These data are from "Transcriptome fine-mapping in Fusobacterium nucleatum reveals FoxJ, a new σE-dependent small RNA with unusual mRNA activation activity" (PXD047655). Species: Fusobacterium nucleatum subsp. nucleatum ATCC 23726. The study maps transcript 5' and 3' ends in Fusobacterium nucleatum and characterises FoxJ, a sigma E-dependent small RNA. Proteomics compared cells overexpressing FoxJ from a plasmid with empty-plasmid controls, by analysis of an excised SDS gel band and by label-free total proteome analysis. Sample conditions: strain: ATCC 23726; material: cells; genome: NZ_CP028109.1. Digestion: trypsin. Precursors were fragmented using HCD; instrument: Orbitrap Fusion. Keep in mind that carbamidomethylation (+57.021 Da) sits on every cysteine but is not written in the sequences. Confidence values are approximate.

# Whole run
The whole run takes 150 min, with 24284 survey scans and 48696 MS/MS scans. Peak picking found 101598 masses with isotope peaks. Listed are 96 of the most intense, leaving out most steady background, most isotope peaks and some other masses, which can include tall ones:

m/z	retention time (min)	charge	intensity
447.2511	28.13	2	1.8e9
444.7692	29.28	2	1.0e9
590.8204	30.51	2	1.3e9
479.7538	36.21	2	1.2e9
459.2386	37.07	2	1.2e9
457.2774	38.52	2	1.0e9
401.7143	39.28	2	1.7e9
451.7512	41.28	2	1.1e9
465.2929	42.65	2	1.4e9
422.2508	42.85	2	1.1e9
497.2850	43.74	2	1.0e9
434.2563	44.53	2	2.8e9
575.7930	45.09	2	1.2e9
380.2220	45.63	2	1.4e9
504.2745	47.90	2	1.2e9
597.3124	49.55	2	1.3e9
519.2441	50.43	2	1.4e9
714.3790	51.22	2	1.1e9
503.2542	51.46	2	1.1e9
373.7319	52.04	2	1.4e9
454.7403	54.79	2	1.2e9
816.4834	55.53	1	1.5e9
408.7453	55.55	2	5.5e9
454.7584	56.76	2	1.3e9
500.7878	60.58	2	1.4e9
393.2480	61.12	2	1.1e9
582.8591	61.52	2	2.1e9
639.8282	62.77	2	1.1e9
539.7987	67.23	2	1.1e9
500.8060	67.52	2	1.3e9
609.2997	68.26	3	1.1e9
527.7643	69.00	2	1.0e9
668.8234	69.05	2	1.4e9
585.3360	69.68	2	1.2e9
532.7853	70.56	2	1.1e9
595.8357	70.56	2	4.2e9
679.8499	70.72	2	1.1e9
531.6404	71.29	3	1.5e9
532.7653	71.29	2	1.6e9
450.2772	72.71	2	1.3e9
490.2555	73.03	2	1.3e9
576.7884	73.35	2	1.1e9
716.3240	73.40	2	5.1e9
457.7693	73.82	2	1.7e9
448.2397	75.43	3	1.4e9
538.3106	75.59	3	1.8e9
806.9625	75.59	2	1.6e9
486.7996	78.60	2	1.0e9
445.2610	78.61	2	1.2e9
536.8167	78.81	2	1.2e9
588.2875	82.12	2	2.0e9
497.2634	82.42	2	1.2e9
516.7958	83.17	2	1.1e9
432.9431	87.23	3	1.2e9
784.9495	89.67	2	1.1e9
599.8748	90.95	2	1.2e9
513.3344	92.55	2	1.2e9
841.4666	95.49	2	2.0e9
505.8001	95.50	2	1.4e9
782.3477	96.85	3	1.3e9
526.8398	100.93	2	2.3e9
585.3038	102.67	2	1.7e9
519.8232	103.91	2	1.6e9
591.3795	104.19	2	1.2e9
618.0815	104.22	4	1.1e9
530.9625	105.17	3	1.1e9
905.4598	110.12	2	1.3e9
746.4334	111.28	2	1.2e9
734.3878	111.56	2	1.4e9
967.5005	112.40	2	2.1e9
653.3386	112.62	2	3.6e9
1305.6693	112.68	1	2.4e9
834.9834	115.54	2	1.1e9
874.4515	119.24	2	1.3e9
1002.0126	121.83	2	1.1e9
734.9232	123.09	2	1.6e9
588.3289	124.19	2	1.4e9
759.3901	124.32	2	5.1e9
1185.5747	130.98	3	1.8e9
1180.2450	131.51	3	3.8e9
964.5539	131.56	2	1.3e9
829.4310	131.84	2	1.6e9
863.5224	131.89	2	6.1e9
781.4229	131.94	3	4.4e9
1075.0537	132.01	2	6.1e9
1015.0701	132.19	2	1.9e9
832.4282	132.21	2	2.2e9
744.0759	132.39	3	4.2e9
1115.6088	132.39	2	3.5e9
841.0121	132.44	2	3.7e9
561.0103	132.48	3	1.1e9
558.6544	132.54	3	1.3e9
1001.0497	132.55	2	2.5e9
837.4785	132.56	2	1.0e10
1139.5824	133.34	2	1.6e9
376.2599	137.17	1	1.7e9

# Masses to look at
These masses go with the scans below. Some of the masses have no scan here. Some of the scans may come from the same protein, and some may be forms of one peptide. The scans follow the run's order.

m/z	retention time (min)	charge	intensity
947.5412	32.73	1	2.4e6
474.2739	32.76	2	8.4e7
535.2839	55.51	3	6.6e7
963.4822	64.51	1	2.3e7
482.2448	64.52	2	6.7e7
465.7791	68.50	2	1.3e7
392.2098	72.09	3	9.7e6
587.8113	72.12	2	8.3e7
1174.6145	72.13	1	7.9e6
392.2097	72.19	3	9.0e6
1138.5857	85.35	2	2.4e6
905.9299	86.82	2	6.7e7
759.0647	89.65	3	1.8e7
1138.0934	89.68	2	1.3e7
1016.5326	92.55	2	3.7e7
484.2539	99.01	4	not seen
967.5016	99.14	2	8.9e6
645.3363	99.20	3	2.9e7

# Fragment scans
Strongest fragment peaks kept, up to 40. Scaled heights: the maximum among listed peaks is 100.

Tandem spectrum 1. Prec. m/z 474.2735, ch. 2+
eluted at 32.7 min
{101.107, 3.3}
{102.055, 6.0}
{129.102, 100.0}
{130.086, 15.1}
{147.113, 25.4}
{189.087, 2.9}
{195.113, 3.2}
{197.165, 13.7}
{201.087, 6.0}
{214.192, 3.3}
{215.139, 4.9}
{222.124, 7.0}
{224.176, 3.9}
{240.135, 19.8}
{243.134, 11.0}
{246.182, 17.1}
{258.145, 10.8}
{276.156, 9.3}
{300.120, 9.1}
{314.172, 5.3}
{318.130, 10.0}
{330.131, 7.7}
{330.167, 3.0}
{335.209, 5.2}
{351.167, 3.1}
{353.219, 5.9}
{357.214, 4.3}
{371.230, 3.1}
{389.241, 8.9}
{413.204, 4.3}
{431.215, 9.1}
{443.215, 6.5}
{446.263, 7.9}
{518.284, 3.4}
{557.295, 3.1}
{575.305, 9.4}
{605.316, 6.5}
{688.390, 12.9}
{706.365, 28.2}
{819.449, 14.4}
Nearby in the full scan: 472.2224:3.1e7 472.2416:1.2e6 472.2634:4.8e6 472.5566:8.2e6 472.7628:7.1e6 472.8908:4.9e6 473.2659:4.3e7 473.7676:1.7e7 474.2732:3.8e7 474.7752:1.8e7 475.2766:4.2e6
Candidates, best first:
1. KITSELEK, 99%
Source protein: Chaperone protein HtpG (htpG, Q8RGH4)
Marked peaks: a1 at 101.107; immonium E at 102.055; y1-H2O at 129.102; y1-NH3 at 130.086; y1 at 147.113; a2 at 214.192; b2-H2O at 224.176; y2-H2O at 258.145; y2 at 276.156; TSE-H2O internal at 300.120; TSE internal at 318.130; SEL internal at 330.167; y3-H2O at 371.230; y3 at 389.241; ITSE internal at 431.215; y4 at 518.284; y5 at 605.316; y6 at 706.365; y7 at 819.449

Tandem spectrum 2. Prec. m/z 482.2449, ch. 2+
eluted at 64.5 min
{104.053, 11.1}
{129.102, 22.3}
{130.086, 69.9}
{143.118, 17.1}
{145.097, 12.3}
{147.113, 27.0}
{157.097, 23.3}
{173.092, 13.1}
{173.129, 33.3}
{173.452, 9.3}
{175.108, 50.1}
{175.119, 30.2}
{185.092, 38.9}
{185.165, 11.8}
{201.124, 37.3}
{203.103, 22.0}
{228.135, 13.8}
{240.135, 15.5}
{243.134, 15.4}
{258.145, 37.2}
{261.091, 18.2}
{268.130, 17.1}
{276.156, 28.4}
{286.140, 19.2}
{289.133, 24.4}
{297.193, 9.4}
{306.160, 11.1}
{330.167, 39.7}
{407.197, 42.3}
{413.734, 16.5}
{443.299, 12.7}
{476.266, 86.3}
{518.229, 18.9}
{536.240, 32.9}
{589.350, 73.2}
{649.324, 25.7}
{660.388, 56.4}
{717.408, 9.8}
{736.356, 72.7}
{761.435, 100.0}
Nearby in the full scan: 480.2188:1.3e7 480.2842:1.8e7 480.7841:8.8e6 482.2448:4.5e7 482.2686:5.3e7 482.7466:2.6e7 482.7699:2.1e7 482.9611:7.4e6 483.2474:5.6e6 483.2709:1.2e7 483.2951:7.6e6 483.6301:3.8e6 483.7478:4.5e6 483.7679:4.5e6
Candidates, best first:
1. GGLSLEMEK, 99%
Source protein: Chaperone protein HtpG (htpG, Q8RGH4)
Marked peaks: immonium M at 104.053; y1-H2O at 129.102; y1-NH3 at 130.086; y1 at 147.113; b3 at 228.135; y2-H2O at 258.145; y2 at 276.156; SLE internal at 330.167; y3 at 407.197; y4-H2O at 518.229; y4 at 536.240; y5 at 649.324; y6 at 736.356
Another precursor seems to contribute: TTTALGIMR, charge 2, m/z 482.27; its peaks: y1 at 175.119; b2 at 203.103; y2 at 306.160; y4 at 476.266; y5 at 589.350; y6 at 660.388; y7 at 761.435

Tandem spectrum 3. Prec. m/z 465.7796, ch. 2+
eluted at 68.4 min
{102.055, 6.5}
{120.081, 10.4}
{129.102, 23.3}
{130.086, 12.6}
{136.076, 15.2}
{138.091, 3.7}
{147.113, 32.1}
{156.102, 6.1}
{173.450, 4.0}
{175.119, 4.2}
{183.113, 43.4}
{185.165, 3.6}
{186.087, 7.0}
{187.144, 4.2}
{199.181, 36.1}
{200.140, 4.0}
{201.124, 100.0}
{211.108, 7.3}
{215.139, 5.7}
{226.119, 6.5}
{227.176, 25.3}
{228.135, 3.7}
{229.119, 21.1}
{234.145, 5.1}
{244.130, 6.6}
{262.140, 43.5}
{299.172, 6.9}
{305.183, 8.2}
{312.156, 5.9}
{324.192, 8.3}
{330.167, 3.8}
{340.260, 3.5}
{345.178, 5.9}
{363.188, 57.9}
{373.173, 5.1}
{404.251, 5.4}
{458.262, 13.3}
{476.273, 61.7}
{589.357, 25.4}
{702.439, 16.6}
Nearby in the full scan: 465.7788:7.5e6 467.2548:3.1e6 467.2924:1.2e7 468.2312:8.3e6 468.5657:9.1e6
Candidates, best first:
1. EVLILTDK, 99%
Source protein: Chaperone protein HtpG (htpG, Q8RGH4)
Marked peaks: a1 at 102.055; y1-H2O at 129.102; y1-NH3 at 130.086; y1 at 147.113; LT-CO internal at 187.144; LI-CO internal at 199.181; a2 at 201.124; b2-H2O at 211.108; LT internal at 215.139; LI internal at 227.176; b2 at 229.119; y2-H2O at 244.130; y2 at 262.140; LTD-H2O internal at 312.156; b3-H2O at 324.192; LTD internal at 330.167; LIL internal at 340.260; y3-H2O at 345.178; y3 at 363.188; y4-H2O at 458.262; y4 at 476.273; y5 at 589.357; y6 at 702.439

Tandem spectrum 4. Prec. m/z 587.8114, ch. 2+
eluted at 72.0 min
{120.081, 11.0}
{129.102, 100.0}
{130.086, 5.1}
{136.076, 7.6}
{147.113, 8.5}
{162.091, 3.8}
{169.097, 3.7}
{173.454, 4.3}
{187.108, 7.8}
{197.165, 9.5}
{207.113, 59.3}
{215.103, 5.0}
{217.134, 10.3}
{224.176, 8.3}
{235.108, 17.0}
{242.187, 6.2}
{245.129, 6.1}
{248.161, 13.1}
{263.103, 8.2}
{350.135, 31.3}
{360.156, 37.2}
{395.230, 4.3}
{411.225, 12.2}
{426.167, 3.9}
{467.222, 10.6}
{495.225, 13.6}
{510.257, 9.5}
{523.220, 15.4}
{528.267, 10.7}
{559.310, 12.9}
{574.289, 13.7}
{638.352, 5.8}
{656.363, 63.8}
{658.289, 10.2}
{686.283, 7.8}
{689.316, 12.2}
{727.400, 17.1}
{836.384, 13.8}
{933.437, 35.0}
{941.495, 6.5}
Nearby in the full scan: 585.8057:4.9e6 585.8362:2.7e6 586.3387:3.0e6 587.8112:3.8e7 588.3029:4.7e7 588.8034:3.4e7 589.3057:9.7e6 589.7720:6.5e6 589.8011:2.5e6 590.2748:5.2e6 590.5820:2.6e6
Candidates, best first:
1. KLPFDYYTK, 99%
Source protein: Chaperone protein HtpG (htpG, Q8RGH4)
Marked peaks: immonium F at 120.081; y1-H2O at 129.102; y1-NH3 at 130.086; immonium Y at 136.076; y1 at 147.113; b2-H2O at 224.176; b2 at 242.187; y2 at 248.161; PFD internal at 360.156; y3 at 411.225; FDY internal at 426.167; y7++ at 467.222; PFDY internal at 523.220; y4 at 574.289; PFDYY internal at 686.283; y5 at 689.316; y6 at 836.384; y7 at 933.437
Another precursor seems to contribute: SFDVAPPSIDK, charge 2, m/z 588.30; its peaks: b2 at 235.108; b3 at 350.135; y5 at 559.310; y6 at 656.363; y7 at 727.400; y9 at 941.495

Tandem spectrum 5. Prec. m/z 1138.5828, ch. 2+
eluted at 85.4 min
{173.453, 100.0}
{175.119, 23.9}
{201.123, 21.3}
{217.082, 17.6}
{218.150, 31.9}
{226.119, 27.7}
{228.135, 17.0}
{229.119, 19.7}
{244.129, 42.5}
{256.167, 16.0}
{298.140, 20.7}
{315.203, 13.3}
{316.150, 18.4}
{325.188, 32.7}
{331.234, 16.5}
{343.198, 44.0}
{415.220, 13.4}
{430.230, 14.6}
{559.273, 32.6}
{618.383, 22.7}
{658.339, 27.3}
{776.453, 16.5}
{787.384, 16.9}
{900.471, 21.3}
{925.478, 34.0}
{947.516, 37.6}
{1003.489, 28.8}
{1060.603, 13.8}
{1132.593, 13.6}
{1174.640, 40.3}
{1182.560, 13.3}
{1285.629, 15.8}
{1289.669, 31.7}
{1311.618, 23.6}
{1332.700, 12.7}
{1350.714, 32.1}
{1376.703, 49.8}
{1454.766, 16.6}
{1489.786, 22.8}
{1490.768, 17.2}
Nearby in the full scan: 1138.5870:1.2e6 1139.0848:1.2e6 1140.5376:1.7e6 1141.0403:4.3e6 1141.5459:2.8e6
Candidates, best first:
1. DKVSEVELSN(deam)NIGNSASSLLAK, 90%
2. DKVSEVELSNN(deam)IGNSASSLLAK, 10%
Source protein: Chaperone protein HtpG (htpG, Q8RGH4)
Marked peaks, assuming the first: y2-NH3 at 201.123; SE internal at 217.082; y2 at 218.150; b2-H2O at 226.119; NI internal at 228.135; EV internal at 229.119; b2 at 244.129; VSE-H2O internal at 298.140; a3 at 315.203; VSE internal at 316.150; b3-H2O at 325.188; y3 at 331.234; b3 at 343.198; VSEV internal at 415.220; b4 at 430.230; b5 at 559.273; y6 at 618.383; b6 at 658.339; y8 at 776.453; b7 at 787.384; b8 at 900.471; y10 at 947.516; y11 at 1060.603; y12 at 1174.640; y13 at 1289.669; y14 at 1376.703; y15 at 1489.786

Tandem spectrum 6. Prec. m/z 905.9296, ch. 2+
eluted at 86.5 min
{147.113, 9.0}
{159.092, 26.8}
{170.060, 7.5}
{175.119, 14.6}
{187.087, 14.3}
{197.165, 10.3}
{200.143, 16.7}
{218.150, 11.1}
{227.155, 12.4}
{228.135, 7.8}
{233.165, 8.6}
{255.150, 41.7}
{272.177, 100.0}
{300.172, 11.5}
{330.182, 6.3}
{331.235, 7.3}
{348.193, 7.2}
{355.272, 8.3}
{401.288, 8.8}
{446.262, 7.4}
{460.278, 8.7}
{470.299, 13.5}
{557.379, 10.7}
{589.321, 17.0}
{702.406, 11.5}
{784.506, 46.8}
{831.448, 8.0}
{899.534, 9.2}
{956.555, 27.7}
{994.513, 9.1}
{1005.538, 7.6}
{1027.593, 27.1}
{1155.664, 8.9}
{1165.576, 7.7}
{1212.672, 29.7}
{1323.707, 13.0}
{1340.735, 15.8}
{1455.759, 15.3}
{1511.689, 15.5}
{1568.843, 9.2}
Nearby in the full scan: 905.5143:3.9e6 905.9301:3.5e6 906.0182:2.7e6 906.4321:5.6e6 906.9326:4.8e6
Candidates, best first:
1. WISSGDGNYEIEEIAK, 99%
Source protein: Chaperone protein HtpG (htpG, Q8RGH4)
Marked peaks: y1 at 147.113; immonium W at 159.092; y2 at 218.150; a2 at 272.177; b2 at 300.172; y3 at 331.235; y4 at 460.278; y5 at 589.321; y6 at 702.406; y7 at 831.448; y8 at 994.513; y10 at 1165.576; y14 at 1511.689
Another precursor seems to contribute: KLLDQGQAGDNIGVLLR, charge 2, m/z 905.51; its peaks: y1 at 175.119; b3 at 355.272; y3 at 401.288; b4 at 470.299; y5 at 557.379; y7 at 784.506; y8 at 899.534; y9 at 956.555; y10 at 1027.593; y12 at 1212.672; y13 at 1340.735; y14 at 1455.759; y15 at 1568.843

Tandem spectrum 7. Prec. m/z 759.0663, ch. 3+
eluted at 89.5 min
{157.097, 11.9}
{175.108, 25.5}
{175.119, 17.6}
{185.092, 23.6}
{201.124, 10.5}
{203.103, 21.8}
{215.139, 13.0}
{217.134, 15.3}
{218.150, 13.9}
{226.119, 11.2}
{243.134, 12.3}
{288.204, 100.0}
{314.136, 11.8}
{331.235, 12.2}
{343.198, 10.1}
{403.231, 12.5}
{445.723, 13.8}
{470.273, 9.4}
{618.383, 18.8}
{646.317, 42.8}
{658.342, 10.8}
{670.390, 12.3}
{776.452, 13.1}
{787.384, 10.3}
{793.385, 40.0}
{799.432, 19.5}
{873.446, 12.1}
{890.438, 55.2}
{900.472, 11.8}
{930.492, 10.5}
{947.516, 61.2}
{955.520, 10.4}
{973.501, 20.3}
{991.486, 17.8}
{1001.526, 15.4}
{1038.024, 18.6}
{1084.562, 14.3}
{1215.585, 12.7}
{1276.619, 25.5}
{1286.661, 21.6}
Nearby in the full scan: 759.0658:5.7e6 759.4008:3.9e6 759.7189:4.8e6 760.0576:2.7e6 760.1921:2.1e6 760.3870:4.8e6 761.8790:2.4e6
Relative to scan 5, this peptide measures about 0.97 Da lighter. Shared peaks include that scan's b6, b7, b8, y2, y3, y6, y8 and y10.
Candidates, best first:
1. DKVSEVELSNNIGNSASSLLAK, 90%
Source protein: Chaperone protein HtpG (htpG, Q8RGH4)
Marked peaks: y2-NH3 at 201.124; y2 at 218.150; b2-H2O at 226.119; y3 at 331.235; b3 at 343.198; y6 at 618.383; b6 at 658.342; y8 at 776.452; b7 at 787.384; b8 at 900.472; y10-NH3 at 930.492; y10 at 947.516; b11 at 1215.585

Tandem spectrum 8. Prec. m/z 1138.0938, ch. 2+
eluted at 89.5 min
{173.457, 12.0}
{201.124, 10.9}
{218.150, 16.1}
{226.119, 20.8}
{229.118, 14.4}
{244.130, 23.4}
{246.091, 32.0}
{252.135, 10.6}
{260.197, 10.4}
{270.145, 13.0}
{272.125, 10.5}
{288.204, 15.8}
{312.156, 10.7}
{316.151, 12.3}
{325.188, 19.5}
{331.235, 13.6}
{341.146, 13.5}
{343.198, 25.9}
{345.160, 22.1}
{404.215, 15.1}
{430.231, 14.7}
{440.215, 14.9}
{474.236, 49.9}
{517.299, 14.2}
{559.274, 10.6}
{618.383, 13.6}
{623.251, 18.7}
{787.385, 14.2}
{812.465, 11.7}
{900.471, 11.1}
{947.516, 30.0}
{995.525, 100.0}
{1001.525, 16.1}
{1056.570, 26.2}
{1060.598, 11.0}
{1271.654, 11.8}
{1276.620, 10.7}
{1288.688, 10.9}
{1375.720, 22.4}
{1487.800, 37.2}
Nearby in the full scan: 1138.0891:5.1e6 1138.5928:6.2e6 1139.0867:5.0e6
Same neutral mass as scan 7, at another charge and at about the same time. The peaks in common include scan 7's b3, b7, b8, y2, y3, y6 and y10.
Candidates, best first:
1. DKVSEVELSNNIGNSASSLLAK, 99%
Source protein: Chaperone protein HtpG (htpG, Q8RGH4)
Marked peaks: y2-NH3 at 201.124; y2 at 218.150; b2-H2O at 226.119; b2 at 244.130; VSE internal at 316.151; b3-H2O at 325.188; y3 at 331.235; b3 at 343.198; b4 at 430.231; b5 at 559.274; y6 at 618.383; b7 at 787.385; b8 at 900.471; y10 at 947.516; y11 at 1060.598; y13-NH3 at 1271.654; y13 at 1288.688; y14 at 1375.720

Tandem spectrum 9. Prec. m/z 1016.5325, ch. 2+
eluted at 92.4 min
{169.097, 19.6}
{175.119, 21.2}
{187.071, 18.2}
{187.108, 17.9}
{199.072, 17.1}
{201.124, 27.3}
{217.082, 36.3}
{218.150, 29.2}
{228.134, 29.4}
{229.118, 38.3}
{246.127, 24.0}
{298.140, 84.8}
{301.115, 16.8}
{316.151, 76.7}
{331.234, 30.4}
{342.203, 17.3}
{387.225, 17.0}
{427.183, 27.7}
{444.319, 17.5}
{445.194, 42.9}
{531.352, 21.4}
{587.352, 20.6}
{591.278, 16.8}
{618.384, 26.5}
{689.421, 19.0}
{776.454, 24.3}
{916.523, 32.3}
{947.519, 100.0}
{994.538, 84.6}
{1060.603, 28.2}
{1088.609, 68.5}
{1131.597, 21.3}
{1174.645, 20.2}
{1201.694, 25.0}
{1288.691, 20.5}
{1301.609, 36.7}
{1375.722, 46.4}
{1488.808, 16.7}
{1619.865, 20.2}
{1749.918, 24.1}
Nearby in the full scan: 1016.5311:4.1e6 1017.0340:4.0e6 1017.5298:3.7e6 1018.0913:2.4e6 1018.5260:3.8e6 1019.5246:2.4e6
Against scan 8, the neutral mass is about 243.12 Da lighter. Recurring here: that scan's y2, y3, y6, y10, y11, y13 and y14. Moved by the same mass: scan 8's b4 to 187.108 (b2 here), b5 to 316.151 (b3 here).
Candidates, best first:
1. VSEVELSNNIGNSASSLLAK, 95%
Source protein: Chaperone protein HtpG (htpG, Q8RGH4)
Marked peaks: b2-H2O at 169.097; b2 at 187.108; SE-H2O internal at 199.072; y2-NH3 at 201.124; SE internal at 217.082; y2 at 218.150; NI internal at 228.134; EV internal at 229.118; b3-H2O at 298.140; b3 at 316.151; y3 at 331.234; VEL internal at 342.203; y4 at 444.319; SEVE internal at 445.194; y5 at 531.352; y6 at 618.384; y7 at 689.421; y8 at 776.454; y10 at 947.519; y11 at 1060.603; y12 at 1174.645; y13 at 1288.691; y14 at 1375.722; y15 at 1488.808

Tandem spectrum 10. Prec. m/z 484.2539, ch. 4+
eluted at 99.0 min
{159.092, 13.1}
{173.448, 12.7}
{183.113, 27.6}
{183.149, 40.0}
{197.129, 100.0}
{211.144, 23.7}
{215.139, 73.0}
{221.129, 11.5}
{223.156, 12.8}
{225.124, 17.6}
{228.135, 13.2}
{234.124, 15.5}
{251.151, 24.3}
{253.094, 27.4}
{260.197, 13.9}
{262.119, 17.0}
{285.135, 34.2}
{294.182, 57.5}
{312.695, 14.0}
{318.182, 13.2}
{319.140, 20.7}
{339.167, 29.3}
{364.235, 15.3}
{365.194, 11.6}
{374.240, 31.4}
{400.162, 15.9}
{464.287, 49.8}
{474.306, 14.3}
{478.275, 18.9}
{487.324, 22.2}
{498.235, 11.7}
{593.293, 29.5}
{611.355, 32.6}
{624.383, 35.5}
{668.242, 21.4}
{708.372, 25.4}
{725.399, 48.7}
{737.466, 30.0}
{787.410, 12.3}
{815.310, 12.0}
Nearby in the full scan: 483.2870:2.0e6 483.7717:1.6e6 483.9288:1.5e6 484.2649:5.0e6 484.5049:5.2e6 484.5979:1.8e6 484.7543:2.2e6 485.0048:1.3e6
Candidates, best first:
1. ATFHDWNDPLLHINLK, 90%
Source protein: Chaperone protein HtpG (htpG, Q8RGH4)
Marked peaks: immonium W at 159.092; y2 at 260.197; y5++ at 312.695; y3 at 374.240; y8++ at 474.306; y4 at 487.324; y5 at 624.383; y6 at 737.466

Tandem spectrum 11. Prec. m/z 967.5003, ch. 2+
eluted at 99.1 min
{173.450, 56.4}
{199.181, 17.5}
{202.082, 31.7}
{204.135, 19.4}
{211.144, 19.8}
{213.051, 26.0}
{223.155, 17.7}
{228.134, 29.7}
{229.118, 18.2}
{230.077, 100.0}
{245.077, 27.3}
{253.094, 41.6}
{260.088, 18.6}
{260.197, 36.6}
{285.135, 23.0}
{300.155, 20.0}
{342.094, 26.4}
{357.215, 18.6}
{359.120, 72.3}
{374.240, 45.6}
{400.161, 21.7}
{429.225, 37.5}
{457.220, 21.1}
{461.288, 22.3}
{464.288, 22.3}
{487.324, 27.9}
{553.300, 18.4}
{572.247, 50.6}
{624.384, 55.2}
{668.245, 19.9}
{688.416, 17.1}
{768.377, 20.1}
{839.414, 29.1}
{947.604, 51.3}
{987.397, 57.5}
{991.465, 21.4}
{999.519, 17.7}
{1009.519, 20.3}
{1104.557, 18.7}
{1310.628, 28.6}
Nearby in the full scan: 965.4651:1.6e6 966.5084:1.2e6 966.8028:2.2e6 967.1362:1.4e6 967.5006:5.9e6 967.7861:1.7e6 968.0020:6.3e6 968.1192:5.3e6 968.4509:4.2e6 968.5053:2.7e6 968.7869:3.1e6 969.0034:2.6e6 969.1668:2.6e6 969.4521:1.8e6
Same neutral mass as scan 10, at another charge and at about the same time. The peaks in common include scan 10's y2, y3, y4 and y5.
Candidates, best first:
1. ATFHDWNDPLLHINLK, 90%
Source protein: Chaperone protein HtpG (htpG, Q8RGH4)
Marked peaks: y2 at 260.197; y3-NH3 at 357.215; y3 at 374.240; FHD internal at 400.161; a4 at 429.225; b4 at 457.220; PLLH internal at 461.288; y4 at 487.324; b5 at 572.247; y5 at 624.384; PLLHIN internal at 688.416; y8 at 947.604; b8 at 987.397; b11 at 1310.628

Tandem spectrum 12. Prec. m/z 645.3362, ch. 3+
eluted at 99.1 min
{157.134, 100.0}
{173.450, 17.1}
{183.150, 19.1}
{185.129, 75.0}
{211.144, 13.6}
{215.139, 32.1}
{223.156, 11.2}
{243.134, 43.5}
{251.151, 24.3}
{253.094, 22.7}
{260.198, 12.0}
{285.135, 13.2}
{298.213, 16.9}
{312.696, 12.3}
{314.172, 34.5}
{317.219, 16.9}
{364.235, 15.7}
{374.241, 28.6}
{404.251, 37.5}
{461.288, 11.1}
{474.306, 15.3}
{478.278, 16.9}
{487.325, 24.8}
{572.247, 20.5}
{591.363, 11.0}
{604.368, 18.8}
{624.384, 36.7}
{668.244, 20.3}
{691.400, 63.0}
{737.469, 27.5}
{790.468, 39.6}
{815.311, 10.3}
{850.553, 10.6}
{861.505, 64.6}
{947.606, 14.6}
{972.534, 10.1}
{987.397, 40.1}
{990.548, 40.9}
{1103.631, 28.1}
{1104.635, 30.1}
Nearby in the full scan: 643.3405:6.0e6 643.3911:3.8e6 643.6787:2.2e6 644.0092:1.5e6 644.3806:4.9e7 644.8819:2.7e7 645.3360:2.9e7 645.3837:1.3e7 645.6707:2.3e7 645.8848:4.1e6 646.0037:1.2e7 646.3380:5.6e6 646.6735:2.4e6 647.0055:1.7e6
Same neutral mass as scan 10, at another charge and at about the same time. Shared peaks include scan 10's y2, y3, y4, y5, y5++, y6 and y8++.
Candidates, best first:
1. ATFHDWNDPLLHINLK, 99%
Source protein: Chaperone protein HtpG (htpG, Q8RGH4)
Marked peaks: y2 at 260.198; y5++ at 312.696; LLH internal at 364.235; y3 at 374.241; PLLH internal at 461.288; y8++ at 474.306; LHIN internal at 478.278; y4 at 487.325; b5 at 572.247; y5 at 624.384; y6 at 737.469; y7 at 850.553; y8 at 947.606; b8 at 987.397
Another precursor seems to contribute: AILEAVSSLSGLK, charge 2, m/z 644.38; its peaks: b2 at 185.129; b3 at 298.213; y3 at 317.219; y4 at 404.251; y6 at 604.368; y7 at 691.400; y8 at 790.468; y9 at 861.505; y10 at 990.548; y11 at 1103.631

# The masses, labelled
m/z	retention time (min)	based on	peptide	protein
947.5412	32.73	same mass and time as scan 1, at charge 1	KITSELEK	htpG
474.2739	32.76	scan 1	KITSELEK	htpG
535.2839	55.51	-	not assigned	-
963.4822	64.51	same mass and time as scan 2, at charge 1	GGLSLEMEK	htpG
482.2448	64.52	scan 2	GGLSLEMEK	htpG
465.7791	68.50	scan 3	EVLILTDK	htpG
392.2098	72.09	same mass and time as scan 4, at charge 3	KLPFDYYTK	htpG
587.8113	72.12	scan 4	KLPFDYYTK	htpG
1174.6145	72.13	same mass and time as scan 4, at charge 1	KLPFDYYTK	htpG
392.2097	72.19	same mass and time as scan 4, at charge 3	KLPFDYYTK	htpG
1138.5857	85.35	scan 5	DKVSEVELSN(deam)NIGNSASSLLAK (site uncertain)	htpG
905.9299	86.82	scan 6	WISSGDGNYEIEEIAK	htpG
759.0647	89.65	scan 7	DKVSEVELSNNIGNSASSLLAK	htpG
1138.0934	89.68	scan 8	DKVSEVELSNNIGNSASSLLAK	htpG
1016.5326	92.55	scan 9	VSEVELSNNIGNSASSLLAK	htpG
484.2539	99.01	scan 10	ATFHDWNDPLLHINLK	htpG
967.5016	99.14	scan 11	ATFHDWNDPLLHINLK	htpG
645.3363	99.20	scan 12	ATFHDWNDPLLHINLK	htpG

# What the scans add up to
- Scans 1, 2, 3, 4, 5, 6, 7, 8, 9, 10, 11 and 12: 8 peptides of Chaperone protein HtpG (htpG, Q8RGH4). These scans cover residues 151-166, 239-254, 270-278, 342-349, 440-447 and 504-534 of its 607 residues.